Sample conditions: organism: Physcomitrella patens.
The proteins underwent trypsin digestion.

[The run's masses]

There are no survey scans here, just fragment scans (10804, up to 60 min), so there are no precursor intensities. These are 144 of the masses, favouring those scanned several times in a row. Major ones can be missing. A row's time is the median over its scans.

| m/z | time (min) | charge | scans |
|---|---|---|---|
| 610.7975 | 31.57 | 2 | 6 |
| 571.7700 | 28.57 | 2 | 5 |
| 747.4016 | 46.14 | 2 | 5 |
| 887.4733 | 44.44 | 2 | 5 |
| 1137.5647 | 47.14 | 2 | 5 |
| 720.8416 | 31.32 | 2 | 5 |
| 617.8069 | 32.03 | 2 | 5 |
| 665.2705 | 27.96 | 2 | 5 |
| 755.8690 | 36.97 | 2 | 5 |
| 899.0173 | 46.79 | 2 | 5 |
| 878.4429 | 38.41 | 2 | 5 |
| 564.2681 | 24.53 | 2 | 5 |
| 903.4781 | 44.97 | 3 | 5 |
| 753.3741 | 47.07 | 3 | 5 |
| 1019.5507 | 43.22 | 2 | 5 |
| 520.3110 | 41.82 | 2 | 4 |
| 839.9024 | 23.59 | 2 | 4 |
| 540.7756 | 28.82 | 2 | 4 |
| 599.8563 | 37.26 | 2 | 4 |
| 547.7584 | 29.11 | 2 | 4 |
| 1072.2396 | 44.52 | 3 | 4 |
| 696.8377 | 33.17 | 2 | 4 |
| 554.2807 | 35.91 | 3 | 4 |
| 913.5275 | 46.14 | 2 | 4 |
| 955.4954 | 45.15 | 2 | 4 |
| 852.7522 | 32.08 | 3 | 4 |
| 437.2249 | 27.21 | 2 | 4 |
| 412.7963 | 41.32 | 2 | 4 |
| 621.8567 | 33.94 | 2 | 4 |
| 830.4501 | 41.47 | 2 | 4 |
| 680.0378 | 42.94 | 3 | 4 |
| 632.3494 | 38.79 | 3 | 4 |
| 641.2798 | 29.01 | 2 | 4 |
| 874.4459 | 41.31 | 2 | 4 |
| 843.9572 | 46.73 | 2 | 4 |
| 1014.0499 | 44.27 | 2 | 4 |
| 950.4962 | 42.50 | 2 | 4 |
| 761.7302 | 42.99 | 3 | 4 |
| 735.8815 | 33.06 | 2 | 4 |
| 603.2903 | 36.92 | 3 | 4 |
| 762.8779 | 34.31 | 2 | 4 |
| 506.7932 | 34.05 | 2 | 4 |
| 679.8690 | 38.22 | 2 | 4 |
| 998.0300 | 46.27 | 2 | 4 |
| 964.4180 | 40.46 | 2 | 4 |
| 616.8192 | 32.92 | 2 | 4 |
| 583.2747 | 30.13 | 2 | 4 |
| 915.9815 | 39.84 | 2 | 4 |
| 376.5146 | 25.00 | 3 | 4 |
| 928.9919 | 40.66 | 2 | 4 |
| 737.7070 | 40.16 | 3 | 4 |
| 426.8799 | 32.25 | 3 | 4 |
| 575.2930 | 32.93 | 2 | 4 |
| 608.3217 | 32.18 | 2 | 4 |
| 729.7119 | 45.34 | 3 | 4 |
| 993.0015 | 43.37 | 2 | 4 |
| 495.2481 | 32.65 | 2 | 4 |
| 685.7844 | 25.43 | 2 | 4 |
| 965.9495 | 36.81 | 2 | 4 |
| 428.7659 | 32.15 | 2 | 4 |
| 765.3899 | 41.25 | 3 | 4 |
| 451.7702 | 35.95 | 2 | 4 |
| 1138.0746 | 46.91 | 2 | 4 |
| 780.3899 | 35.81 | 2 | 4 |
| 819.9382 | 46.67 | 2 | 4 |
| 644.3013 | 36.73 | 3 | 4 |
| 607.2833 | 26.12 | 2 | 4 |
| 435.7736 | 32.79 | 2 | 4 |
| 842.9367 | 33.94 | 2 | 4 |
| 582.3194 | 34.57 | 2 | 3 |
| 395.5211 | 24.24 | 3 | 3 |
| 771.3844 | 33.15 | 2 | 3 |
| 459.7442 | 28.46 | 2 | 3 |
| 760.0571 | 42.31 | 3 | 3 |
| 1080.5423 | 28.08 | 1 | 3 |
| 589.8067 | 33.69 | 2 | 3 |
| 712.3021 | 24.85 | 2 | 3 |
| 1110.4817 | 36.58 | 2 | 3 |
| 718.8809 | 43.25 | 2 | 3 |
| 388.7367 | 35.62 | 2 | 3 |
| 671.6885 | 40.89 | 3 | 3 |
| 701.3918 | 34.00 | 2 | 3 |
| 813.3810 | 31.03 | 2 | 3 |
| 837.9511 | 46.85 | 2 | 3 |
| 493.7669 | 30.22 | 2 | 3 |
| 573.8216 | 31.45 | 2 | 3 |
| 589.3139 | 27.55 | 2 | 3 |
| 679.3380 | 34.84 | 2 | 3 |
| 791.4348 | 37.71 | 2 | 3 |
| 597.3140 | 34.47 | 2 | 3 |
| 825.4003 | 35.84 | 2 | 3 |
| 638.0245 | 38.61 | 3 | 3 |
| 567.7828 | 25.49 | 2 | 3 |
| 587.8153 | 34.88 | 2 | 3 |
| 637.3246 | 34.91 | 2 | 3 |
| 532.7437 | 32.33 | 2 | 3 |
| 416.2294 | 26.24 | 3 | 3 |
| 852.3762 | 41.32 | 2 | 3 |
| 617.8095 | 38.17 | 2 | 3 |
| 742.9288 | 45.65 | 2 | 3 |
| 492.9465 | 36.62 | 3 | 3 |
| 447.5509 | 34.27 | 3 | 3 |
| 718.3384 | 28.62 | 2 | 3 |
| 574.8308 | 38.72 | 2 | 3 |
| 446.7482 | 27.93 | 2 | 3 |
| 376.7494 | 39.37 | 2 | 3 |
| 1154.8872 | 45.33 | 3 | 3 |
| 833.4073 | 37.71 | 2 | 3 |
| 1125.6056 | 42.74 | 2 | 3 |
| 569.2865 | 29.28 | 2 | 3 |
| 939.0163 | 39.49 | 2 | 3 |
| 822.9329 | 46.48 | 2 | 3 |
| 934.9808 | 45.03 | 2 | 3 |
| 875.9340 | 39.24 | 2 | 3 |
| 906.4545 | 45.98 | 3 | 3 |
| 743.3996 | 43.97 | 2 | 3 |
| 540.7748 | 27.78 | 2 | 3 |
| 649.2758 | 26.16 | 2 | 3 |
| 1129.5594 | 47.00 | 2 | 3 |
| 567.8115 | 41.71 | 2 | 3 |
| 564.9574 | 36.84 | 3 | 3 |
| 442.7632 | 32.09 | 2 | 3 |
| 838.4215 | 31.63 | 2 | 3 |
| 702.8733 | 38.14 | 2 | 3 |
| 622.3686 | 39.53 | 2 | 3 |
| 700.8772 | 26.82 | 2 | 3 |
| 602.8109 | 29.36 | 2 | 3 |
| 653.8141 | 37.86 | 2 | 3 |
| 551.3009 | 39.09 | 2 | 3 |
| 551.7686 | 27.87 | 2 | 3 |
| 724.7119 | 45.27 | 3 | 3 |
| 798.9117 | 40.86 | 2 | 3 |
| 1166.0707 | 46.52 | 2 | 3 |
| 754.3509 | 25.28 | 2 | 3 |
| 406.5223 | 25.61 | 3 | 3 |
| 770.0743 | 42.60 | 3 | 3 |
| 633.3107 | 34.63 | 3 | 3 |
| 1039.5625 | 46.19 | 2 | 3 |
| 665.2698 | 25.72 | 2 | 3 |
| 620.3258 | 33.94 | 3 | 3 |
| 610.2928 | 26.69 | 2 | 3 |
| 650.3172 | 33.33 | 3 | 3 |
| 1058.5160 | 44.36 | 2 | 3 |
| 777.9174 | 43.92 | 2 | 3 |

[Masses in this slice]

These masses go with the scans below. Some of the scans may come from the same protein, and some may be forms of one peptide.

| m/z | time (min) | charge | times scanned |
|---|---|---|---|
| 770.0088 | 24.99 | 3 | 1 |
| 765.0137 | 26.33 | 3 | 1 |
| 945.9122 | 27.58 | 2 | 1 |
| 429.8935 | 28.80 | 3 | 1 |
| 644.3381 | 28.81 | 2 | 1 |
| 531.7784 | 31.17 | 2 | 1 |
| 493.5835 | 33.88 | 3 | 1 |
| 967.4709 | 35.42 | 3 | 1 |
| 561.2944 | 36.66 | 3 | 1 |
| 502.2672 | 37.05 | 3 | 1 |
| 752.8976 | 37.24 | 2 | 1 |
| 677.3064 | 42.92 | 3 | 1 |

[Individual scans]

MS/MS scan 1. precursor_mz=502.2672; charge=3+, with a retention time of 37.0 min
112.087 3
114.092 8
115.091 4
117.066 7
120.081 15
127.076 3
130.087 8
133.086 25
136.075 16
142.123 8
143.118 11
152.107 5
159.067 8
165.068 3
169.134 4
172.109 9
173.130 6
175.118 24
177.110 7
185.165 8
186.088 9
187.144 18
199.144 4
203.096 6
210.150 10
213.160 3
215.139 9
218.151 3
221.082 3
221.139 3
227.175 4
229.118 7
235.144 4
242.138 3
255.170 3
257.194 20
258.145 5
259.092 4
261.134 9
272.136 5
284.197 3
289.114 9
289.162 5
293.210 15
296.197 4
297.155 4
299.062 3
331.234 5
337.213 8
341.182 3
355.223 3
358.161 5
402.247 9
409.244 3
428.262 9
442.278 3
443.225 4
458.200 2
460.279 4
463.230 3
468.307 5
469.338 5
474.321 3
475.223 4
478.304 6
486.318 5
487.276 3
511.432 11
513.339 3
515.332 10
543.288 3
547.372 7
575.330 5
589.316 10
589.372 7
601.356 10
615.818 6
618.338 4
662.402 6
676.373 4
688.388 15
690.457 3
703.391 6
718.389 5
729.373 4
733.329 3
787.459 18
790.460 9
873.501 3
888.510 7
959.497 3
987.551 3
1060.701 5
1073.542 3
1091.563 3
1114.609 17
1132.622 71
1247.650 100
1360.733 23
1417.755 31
Fragment matches:
* 175.12 = y1+
* 289.16 = y2+
* 402.25 = y3+
* 515.33 = y4+
* 662.40 = y5+
* 790.46 = y6+
* 1132.62 = y9+
* 1247.65 = y10+
* 1360.73 = y11+
* 1417.76 = y12+
* 258.15 = b3+
* 272.14 = y2-NH3+
* 1114.61 = y9-H2O+
* 615.82 = y10-NH3++
* 117.07 = a2+
* 358.16 = internal-LDE
* 458.20 = internal-DEGR
* 112.09 = immonium R-NH3
* 120.08 = immonium F
Putative IDs:
- SGLDEGRQFLLNR | 99%
From: a variant or close relative of mRNA decay factor PAT1 domain-containing protein (LOC112276682, A0A2K1IGL5, Physcomitrium patens)

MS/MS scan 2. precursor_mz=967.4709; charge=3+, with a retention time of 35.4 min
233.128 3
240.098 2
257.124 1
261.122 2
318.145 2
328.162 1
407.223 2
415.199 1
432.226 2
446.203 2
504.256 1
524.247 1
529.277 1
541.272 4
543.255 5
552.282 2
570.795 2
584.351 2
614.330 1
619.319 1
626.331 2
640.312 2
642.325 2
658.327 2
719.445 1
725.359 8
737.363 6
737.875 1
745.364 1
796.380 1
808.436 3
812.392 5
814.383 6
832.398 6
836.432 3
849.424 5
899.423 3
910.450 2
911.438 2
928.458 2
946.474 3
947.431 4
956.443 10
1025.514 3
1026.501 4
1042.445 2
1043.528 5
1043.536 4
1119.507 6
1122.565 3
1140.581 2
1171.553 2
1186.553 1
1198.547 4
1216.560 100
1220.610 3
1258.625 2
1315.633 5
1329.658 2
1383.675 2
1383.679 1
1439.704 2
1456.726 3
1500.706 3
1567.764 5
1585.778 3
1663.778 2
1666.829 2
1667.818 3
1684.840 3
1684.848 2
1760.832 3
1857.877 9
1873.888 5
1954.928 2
Fragment matches:
* 541.27 = y5+
* 725.36 = y7+
* 812.39 = y8+
* 899.42 = y9+
* 956.44 = y10+
* 1119.51 = y11+
* 1216.56 = y12+
* 1315.63 = y13+
* 1500.71 = y15+
* 1663.78 = y16+
* 832.40 = y16++
* 1760.83 = y17+
* 1857.88 = y18+
* 1954.93 = y19+
* 1026.50 = y20++
* 257.12 = b2+
* 328.16 = b3+
* 849.42 = b8+
* 946.47 = b9+
* 1043.53 = b10+
* 1140.58 = b11+
* 570.80 = b11++
* 619.32 = b12++
* 1585.78 = b15+
* 1684.85 = b16+
* 524.25 = y5-NH3+
* 1198.55 = y12-H2O+
* 240.10 = b2-NH3+
* 745.36 = b7-NH3+
* 928.46 = b9-H2O+
* 1025.51 = b10-H2O+
* 1122.57 = b11-H2O+
* 1220.61 = b12-NH3+
* 1383.68 = b13-NH3+
* 1439.70 = b14-H2O+
* 1567.76 = b15-H2O+
* 1666.83 = b16-H2O+
* 1667.82 = b16-NH3+
* 1171.55 = b23-H2O++
* 233.13 = internal-PY-CO
* 261.12 = internal-PY
* 318.15 = internal-PYG
* 415.20 = internal-PPYG
* 446.20 = internal-PYGQ
* 543.26 = internal-PPYGQ
* 552.28 = internal-PPPPY
* 640.31 = internal-PPPYGQ
* 642.33 = internal-PPYGQV
Putative IDs:
- QQAPLHSSPPPPYGQVPYGSSPSPGPDR | 99%
From: a variant or close relative of mRNA decay factor PAT1 domain-containing protein (LOC112276682, A0A2K1IGL5, Physcomitrium patens)

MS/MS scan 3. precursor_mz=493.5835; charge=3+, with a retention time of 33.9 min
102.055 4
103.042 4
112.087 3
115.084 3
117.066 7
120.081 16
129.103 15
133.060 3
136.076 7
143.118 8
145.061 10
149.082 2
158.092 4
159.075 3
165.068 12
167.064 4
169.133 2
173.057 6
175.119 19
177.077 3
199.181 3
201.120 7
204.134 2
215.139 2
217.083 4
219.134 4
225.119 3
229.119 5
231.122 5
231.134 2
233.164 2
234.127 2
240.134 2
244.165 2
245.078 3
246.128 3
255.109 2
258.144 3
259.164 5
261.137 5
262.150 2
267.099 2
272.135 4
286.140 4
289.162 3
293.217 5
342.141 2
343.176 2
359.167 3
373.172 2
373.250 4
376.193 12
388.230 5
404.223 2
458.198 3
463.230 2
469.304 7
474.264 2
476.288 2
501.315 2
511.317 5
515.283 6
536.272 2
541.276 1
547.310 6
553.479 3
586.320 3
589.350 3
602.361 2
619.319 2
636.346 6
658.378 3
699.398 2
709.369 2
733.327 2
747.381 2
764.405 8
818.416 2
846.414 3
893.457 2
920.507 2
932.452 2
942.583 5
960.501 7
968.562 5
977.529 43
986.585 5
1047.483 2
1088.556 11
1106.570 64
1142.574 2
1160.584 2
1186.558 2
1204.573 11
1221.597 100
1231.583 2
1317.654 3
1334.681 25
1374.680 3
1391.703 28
Fragment matches:
* 175.12 = y1+
* 289.16 = y2+
* 376.19 = y3+
* 636.35 = y5+
* 764.41 = y6+
* 920.51 = y7+
* 977.53 = y8+
* 1106.57 = y9+
* 1221.60 = y10+
* 1334.68 = y11+
* 1391.70 = y12+
* 145.06 = b2+
* 258.14 = b3+
* 373.17 = b4+
* 158.09 = y1-NH3+
* 272.14 = y2-NH3+
* 359.17 = y3-NH3+
* 619.32 = y5-NH3+
* 747.38 = y6-NH3+
* 960.50 = y8-NH3+
* 1088.56 = y9-H2O+
* 1204.57 = y10-NH3+
* 1317.65 = y11-NH3+
* 1374.68 = y12-NH3+
* 240.13 = b3-H2O+
* 117.07 = a2+
* 217.08 = internal-DE-CO
* 229.12 = internal-LD
* 245.08 = internal-DE
* 286.14 = internal-GLD
* 458.20 = internal-DEGR
* 102.06 = immonium E
* 112.09 = immonium R-NH3
* 120.08 = immonium F
Putative IDs:
- SGLDEGRQFLSNR | 99%
From: mRNA decay factor PAT1 domain-containing protein (LOC112276682, A0A2K1IGL5, Physcomitrium patens)

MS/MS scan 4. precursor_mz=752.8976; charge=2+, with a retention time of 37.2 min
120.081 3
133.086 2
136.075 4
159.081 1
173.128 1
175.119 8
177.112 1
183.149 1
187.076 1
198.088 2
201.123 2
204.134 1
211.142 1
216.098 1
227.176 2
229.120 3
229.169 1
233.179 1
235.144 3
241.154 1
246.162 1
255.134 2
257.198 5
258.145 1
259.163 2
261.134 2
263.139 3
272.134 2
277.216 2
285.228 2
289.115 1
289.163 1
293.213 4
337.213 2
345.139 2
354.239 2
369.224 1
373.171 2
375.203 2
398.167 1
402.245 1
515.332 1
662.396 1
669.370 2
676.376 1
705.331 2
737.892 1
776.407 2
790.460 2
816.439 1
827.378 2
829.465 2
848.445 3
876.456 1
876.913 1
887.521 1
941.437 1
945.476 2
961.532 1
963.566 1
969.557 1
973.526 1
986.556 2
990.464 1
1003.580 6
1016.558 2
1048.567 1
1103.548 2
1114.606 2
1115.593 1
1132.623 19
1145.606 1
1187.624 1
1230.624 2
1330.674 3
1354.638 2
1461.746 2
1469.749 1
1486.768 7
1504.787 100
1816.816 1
Same neutral mass as scan 1, at another charge and at about the same time. Recurring here: that scan's b3+, y1+, y2+, y3+, y4+, y5+, y6+ and y9+.
Fragment matches:
* 175.12 = y1+
* 289.16 = y2+
* 402.25 = y3+
* 515.33 = y4+
* 662.40 = y5+
* 790.46 = y6+
* 1003.58 = y8+
* 1132.62 = y9+
* 258.15 = b3+
* 373.17 = b4+
* 990.46 = b9+
* 1103.55 = b10+
* 1330.67 = b12+
* 272.13 = y2-NH3+
* 986.56 = y8-NH3+
* 1114.61 = y9-H2O+
* 1115.59 = y9-NH3+
* 1230.62 = y10-NH3+
* 1504.79 = parent+
* 120.08 = immonium F
Putative IDs:
- SGLDEGRQFLLNR | 99%
From: a variant or close relative of mRNA decay factor PAT1 domain-containing protein (LOC112276682, A0A2K1IGL5, Physcomitrium patens)

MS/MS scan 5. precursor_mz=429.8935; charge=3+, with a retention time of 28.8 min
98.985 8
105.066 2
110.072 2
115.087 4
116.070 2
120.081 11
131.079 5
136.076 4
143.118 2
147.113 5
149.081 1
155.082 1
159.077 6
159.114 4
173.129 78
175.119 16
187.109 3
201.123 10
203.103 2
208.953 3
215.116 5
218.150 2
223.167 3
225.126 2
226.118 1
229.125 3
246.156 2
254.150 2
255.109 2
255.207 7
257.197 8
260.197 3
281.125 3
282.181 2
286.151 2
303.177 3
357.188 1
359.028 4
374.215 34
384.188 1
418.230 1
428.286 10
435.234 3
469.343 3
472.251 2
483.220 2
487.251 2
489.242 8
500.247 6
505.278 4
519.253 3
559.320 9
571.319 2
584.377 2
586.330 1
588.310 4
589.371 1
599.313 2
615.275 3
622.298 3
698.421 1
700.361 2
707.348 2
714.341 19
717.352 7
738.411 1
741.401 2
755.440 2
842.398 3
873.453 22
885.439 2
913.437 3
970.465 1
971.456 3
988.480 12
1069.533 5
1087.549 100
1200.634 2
Fragment matches:
* 175.12 = y1+
* 246.16 = y2+
* 303.18 = y3+
* 374.22 = y4+
* 489.24 = y5+
* 588.31 = y6+
* 717.35 = y7+
* 873.45 = y8+
* 988.48 = y9+
* 1087.55 = y10+
* 1200.63 = y11+
* 201.12 = b2+
* 571.32 = b5+
* 700.36 = b6+
* 286.15 = y3-NH3+
* 357.19 = y4-NH3+
* 970.47 = y9-H2O+
* 971.46 = y9-NH3+
* 1069.53 = y10-H2O+
* 282.18 = b3-H2O+
* 173.13 = a2+
* 500.25 = internal-VDRE
Putative IDs:
- SIVDREVDAGAR | 99%
From: mRNA decay factor PAT1 domain-containing protein (LOC112276682, A0A2K1IGL5, Physcomitrium patens)

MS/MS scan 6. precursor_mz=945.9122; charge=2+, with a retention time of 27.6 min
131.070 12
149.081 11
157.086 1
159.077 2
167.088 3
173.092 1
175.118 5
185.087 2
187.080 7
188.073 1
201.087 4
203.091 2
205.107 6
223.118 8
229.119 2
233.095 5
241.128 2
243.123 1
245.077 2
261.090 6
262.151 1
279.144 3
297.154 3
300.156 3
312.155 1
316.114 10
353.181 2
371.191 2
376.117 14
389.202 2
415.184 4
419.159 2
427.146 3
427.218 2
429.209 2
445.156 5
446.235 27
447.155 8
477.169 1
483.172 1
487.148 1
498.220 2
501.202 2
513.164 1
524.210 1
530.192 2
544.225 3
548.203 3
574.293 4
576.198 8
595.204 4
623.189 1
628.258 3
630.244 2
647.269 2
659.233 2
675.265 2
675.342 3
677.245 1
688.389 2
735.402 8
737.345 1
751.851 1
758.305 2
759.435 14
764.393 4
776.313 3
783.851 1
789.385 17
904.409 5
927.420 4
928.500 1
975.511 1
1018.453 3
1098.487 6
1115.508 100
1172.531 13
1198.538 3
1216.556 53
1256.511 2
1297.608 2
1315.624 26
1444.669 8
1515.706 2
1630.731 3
Fragment matches:
* 175.12 = y1+
* 262.15 = y2+
* 446.24 = y4+
* 574.29 = y5+
* 675.34 = y6+
* 789.39 = y7+
* 904.41 = y8+
* 1018.45 = y9+
* 1115.51 = y10+
* 1216.56 = y11+
* 1315.62 = y12+
* 1444.67 = y13+
* 1515.71 = y14+
* 1630.73 = y15+
* 261.09 = b2+
* 376.12 = b3+
* 447.16 = b4+
* 576.20 = b5+
* 675.27 = b6+
* 776.31 = b7+
* 429.21 = y4-NH3+
* 1098.49 = y10-NH3+
* 1198.54 = y11-H2O+
* 1297.61 = y12-H2O+
* 758.31 = b7-H2O+
* 233.10 = a2+
* 419.16 = a4+
* 548.20 = a5+
* 647.27 = a6+
* 173.09 = internal-AE-CO
* 201.09 = internal-AE
* 229.12 = internal-EV
* 245.08 = internal-ED
* 300.16 = internal-AEV
* 316.11 = internal-EDA
* 415.18 = internal-DAEV
* 427.22 = internal-EVTP
* 445.16 = internal-EDAE
Putative IDs:
- MEDAEVTPNDNTQPSSR | 99%
From: mRNA decay factor PAT1 domain-containing protein (LOC112276682, A0A2K1IGL5, Physcomitrium patens)

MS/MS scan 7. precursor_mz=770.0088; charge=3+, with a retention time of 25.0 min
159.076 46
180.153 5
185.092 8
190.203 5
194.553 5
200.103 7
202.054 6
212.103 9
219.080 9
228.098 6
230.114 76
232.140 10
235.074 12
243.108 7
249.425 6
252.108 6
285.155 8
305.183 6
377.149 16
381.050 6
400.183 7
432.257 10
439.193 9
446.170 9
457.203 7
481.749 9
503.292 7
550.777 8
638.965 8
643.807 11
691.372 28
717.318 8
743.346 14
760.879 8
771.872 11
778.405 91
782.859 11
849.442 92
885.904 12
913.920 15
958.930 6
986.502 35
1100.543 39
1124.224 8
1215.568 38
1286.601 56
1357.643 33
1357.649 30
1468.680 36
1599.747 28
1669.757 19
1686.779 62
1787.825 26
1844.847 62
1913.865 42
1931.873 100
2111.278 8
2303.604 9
Fragment matches:
* 232.14 = y2+
* 432.26 = y4+
* 503.29 = y5+
* 691.37 = y7+
* 778.41 = y8+
* 849.44 = y9+
* 986.50 = y10+
* 1100.54 = y11+
* 550.78 = y11++
* 1215.57 = y12+
* 1286.60 = y13+
* 643.81 = y13++
* 1357.64 = y14+
* 1599.75 = y16+
* 1686.78 = y17+
* 1787.83 = y18+
* 1844.85 = y19+
* 1931.87 = y20+
* 717.32 = y22+++
* 159.08 = b2+
* 230.11 = b3+
* 377.15 = b4+
* 1468.68 = y15-NH3+
* 1669.76 = y17-NH3+
* 885.90 = y18-NH3++
* 913.92 = y19-H2O++
* 1913.87 = y20-H2O+
* 212.10 = b3-H2O+
* 400.18 = b5-CH4SO+
* 446.17 = b5-H2O+
* 457.20 = b6-CH4SO+
* 200.10 = internal-QA
* 219.08 = internal-AM[+15.9949]
* 235.07 = internal-M[+15.9949]S
* 243.11 = internal-NQ
* 252.11 = internal-NH
Putative IDs:
- TGAM[+15.9949]SGTSNQAADNHASSTATVRG | 99%
From: a variant or close relative of mRNA decay factor PAT1 domain-containing protein (LOC112276682, A0A2K1IGL5, Physcomitrium patens)

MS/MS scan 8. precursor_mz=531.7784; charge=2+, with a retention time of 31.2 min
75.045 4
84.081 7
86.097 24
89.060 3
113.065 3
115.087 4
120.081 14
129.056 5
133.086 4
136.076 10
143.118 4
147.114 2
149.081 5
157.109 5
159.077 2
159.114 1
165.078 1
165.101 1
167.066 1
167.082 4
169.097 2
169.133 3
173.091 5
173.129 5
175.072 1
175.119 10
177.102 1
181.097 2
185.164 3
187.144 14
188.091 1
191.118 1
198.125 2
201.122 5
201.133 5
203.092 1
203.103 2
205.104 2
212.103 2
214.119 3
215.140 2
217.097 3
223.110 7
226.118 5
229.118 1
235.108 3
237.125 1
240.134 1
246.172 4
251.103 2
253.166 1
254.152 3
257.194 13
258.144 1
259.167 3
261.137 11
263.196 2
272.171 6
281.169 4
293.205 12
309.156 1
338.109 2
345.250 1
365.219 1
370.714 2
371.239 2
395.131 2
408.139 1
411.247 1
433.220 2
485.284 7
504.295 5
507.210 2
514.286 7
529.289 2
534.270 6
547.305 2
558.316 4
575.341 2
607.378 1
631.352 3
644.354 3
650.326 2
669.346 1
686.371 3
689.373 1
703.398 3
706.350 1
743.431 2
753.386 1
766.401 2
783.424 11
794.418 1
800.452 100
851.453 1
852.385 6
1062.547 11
Fragment matches:
* 175.12 = y1+
* 272.17 = y2+
* 575.34 = y4+
* 703.40 = y5+
* 800.45 = y6+
* 157.11 = y1-H2O+
* 411.25 = y3-NH3+
* 558.32 = y4-NH3+
* 686.37 = y5-NH3+
* 783.42 = y6-NH3+
* 235.11 = a2+
* 1062.55 = parent+
* 529.29 = internal-PQFR
* 120.08 = immonium F
Putative IDs:
- FDPQFRPR | 85%
From: mRNA decay factor PAT1 domain-containing protein (LOC112276682, A0A2K1IGL5, Physcomitrium patens)

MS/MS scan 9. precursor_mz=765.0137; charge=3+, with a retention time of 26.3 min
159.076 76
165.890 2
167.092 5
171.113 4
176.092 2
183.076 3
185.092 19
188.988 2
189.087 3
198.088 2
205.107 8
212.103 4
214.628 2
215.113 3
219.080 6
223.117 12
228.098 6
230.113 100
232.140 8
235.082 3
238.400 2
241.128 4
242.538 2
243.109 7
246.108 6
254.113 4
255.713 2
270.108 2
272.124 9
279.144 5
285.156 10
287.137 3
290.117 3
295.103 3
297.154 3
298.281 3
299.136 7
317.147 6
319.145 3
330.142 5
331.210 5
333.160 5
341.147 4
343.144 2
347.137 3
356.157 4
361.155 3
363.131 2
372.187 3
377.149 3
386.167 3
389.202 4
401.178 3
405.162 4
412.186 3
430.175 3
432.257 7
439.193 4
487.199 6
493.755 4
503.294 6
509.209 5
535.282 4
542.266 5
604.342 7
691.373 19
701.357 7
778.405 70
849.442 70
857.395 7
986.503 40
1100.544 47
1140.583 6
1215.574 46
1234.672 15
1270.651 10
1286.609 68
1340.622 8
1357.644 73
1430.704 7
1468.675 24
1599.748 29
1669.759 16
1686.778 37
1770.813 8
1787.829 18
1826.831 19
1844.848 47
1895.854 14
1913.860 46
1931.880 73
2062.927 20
Fragment matches:
* 232.14 = y2+
* 331.21 = y3+
* 432.26 = y4+
* 503.29 = y5+
* 604.34 = y6+
* 691.37 = y7+
* 778.41 = y8+
* 849.44 = y9+
* 986.50 = y10+
* 493.76 = y10++
* 1100.54 = y11+
* 1215.57 = y12+
* 1286.61 = y13+
* 1357.64 = y14+
* 1599.75 = y16+
* 1686.78 = y17+
* 1787.83 = y18+
* 1844.85 = y19+
* 1931.88 = y20+
* 2062.93 = y21+
* 159.08 = b2+
* 230.11 = b3+
* 361.16 = b4+
* 215.11 = y2-NH3+
* 542.27 = y11-NH3++
* 1340.62 = y14-NH3+
* 1468.68 = y15-NH3+
* 1669.76 = y17-NH3+
* 1770.81 = y18-NH3+
* 1826.83 = y19-H2O+
* 1913.86 = y20-H2O+
* 212.10 = b3-H2O+
* 343.14 = b4-H2O+
* 430.18 = b5-H2O+
* 487.20 = b6-H2O+
* 333.16 = a4+
* 189.09 = internal-TS
* 219.08 = internal-MS
* 228.10 = internal-SGT-H2O
* 243.11 = internal-NQ
* 246.11 = internal-SGT
* 290.12 = internal-AMS
* 330.14 = internal-SNQ
* 347.14 = internal-GAMS
* 377.15 = internal-MSGT
* 386.17 = internal-QAAD
* 401.18 = internal-SNQA
Putative IDs:
- TGAMSGTSNQAADNHASSTATVRG via the M+1 peak | 99%
From: a variant or close relative of mRNA decay factor PAT1 domain-containing protein (LOC112276682, A0A2K1IGL5, Physcomitrium patens)

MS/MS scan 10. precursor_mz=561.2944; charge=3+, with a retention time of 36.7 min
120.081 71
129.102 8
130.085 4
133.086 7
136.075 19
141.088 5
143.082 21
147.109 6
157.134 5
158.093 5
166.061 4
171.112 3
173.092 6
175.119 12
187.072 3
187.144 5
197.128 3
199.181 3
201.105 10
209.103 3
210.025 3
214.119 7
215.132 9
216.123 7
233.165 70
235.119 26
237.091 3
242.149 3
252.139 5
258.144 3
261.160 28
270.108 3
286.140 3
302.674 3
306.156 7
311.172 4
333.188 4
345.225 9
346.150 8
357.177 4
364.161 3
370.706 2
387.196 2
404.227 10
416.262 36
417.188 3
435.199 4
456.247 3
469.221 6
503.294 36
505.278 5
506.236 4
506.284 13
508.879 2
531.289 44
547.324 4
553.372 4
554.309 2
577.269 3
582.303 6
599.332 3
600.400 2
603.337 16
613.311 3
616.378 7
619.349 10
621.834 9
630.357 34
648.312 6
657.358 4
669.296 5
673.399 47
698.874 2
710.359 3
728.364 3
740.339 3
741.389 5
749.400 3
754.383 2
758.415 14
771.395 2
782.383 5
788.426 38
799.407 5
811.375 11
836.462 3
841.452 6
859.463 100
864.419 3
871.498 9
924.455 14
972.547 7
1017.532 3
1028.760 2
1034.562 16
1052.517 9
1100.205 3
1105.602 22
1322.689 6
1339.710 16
Fragment matches:
* 175.12 = y1+
* 345.23 = y3+
* 416.26 = y4+
* 531.29 = y5+
* 630.36 = y6+
* 758.42 = y7+
* 871.50 = y8+
* 1034.56 = y9+
* 1105.60 = y10+
* 621.83 = y11++
* 1339.71 = y12+
* 143.08 = b2+
* 214.12 = b3+
* 577.27 = b6+
* 648.31 = b7+
* 811.38 = b8+
* 924.46 = b9+
* 1052.52 = b10+
* 754.38 = b15++
* 158.09 = y1-NH3+
* 741.39 = y7-NH3+
* 370.71 = y7-H2O++
* 1017.53 = y9-NH3+
* 1322.69 = y12-NH3+
* 242.15 = internal-ALG
* 286.14 = internal-VDA
* 306.16 = internal-PHA
* 346.15 = internal-EPH-H2O
* 357.18 = internal-DALG
* 364.16 = internal-EPH
* 435.20 = internal-AEPH
* 456.25 = internal-LQVD
* 469.22 = internal-PHAY
* 582.30 = internal-PHAYL
* 710.36 = internal-PHAYLQ
* 136.08 = immonium Y
Putative IDs:
- AAAEPHAYLQVDALGR | 99%
From: a variant or close relative of mRNA decay factor PAT1 domain-containing protein (LOC112276682, A0A2K1IGL5, Physcomitrium patens)
Likely interfering peptide: FLADGIVATGR (2+), giving b2+ 261.16, y3+ 333.19, y4+ 404.23, y5+ 503.29, y6+ 616.38, y7+ 673.40, y8+ 788.43, y9+ 859.46, y10+ 972.55

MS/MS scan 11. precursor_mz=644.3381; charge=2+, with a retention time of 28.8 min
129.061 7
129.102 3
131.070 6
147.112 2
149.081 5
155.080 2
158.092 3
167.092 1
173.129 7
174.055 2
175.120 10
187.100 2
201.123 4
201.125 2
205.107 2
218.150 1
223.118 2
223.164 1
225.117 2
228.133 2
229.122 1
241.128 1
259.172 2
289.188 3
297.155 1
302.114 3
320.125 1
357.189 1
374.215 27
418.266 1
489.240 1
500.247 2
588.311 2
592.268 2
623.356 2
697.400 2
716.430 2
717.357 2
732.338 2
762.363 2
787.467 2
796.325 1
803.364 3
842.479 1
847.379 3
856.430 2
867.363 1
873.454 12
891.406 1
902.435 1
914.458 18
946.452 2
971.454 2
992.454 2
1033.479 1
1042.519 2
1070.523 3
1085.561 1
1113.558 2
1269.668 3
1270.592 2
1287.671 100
The same neutral mass as scan 5, in a different charge state and at about the same time. Shared peaks include scan 5's b2+, y1+, y4+, y5+, y6+, y7+ and y8+.
Fragment matches:
* 175.12 = y1+
* 374.22 = y4+
* 489.24 = y5+
* 588.31 = y6+
* 717.36 = y7+
* 873.45 = y8+
* 201.12 = b2+
* 914.46 = b8+
* 1042.52 = b10+
* 1113.56 = b11+
* 158.09 = y1-NH3+
* 357.19 = y4-NH3+
* 856.43 = y8-NH3+
* 971.45 = y9-NH3+
* 1070.52 = y10-NH3+
* 173.13 = a2+
* 1085.56 = a11+
* 1287.67 = parent+
* 500.25 = internal-VDRE
Putative IDs:
- SIVDREVDAGAR | 99%
From: mRNA decay factor PAT1 domain-containing protein (LOC112276682, A0A2K1IGL5, Physcomitrium patens)

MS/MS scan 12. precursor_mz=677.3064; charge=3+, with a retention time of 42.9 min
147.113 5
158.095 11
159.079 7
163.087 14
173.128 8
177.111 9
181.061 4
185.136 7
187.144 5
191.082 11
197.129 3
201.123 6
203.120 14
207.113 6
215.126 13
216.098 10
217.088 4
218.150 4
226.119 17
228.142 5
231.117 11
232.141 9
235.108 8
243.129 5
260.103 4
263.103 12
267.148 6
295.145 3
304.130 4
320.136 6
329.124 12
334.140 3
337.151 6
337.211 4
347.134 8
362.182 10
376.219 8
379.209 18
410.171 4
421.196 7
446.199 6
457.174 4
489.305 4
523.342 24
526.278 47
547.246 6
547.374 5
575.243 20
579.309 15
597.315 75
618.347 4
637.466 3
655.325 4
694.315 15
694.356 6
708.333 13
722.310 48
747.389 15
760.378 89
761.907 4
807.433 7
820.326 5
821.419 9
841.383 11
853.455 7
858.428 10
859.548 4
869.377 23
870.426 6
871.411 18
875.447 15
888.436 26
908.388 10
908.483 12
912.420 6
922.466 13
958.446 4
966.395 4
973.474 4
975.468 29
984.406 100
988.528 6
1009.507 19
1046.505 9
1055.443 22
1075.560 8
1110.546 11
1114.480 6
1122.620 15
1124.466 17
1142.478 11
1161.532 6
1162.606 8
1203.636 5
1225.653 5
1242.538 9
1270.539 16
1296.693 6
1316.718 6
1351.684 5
Fragment matches:
* 232.14 = y2+
* 379.21 = y3+
* 526.28 = y4+
* 597.32 = y5+
* 760.38 = y6+
* 888.44 = y7+
* 975.47 = y8+
* 1046.51 = y9+
* 1161.53 = y10+
* 446.20 = b4+
* 575.24 = b5+
* 722.31 = b6+
* 869.38 = b7+
* 984.41 = b8+
* 1055.44 = b9+
* 1142.48 = b10+
* 1270.54 = b11+
* 158.10 = y1-NH3+
* 362.18 = y3-NH3+
* 871.41 = y7-NH3+
* 958.45 = y8-NH3+
* 966.40 = b8-H2O+
* 1124.47 = b10-H2O+
* 547.25 = a5+
* 694.32 = a6+
* 841.38 = a7+
* 1114.48 = a10+
* 1242.54 = a11+
* 207.11 = internal-YA-CO
* 216.10 = internal-SQ
* 235.11 = internal-YA
* 263.10 = internal-FD
* 267.15 = internal-FF-CO
* 295.15 = internal-FF
* 334.14 = internal-FDA
* 410.17 = internal-FFD
Putative IDs:
- SSRDEFFDASQYAFFGR | 99%
From: mRNA decay factor PAT1 domain-containing protein (LOC112276682, A0A2K1IGL5, Physcomitrium patens)

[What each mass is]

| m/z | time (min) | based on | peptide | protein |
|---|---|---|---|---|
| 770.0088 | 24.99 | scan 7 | TGAM[+15.9949]SGTSNQAADNHASSTATVRG | a variant or close relative of mRNA decay factor PAT1 domain-containing protein (A0A2K1IGL5) |
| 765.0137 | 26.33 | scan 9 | TGAMSGTSNQAADNHASSTATVRG via the M+1 peak | a variant or close relative of mRNA decay factor PAT1 domain-containing protein (A0A2K1IGL5) |
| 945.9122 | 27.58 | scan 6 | MEDAEVTPNDNTQPSSR | mRNA decay factor PAT1 domain-containing protein (A0A2K1IGL5) |
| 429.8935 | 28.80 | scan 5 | SIVDREVDAGAR | mRNA decay factor PAT1 domain-containing protein (A0A2K1IGL5) |
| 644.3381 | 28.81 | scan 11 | SIVDREVDAGAR | mRNA decay factor PAT1 domain-containing protein (A0A2K1IGL5) |
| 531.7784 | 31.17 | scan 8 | FDPQFRPR | mRNA decay factor PAT1 domain-containing protein (A0A2K1IGL5) |
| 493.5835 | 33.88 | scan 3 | SGLDEGRQFLSNR | mRNA decay factor PAT1 domain-containing protein (A0A2K1IGL5) |
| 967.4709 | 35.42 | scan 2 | QQAPLHSSPPPPYGQVPYGSSPSPGPDR | a variant or close relative of mRNA decay factor PAT1 domain-containing protein (A0A2K1IGL5) |
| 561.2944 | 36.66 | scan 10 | AAAEPHAYLQVDALGR | a variant or close relative of mRNA decay factor PAT1 domain-containing protein (A0A2K1IGL5) |
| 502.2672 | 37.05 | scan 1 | SGLDEGRQFLLNR | a variant or close relative of mRNA decay factor PAT1 domain-containing protein (A0A2K1IGL5) |
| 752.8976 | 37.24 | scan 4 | SGLDEGRQFLLNR | a variant or close relative of mRNA decay factor PAT1 domain-containing protein (A0A2K1IGL5) |
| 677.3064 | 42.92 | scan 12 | SSRDEFFDASQYAFFGR | mRNA decay factor PAT1 domain-containing protein (A0A2K1IGL5) |

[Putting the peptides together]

- Scans 1, 2, 3, 4, 5, 6, 7, 8, 9, 10, 11 and 12: 9 peptides of mRNA decay factor PAT1 domain-containing protein (LOC112276682, A0A2K1IGL5, Physcomitrium patens) or of its close relatives.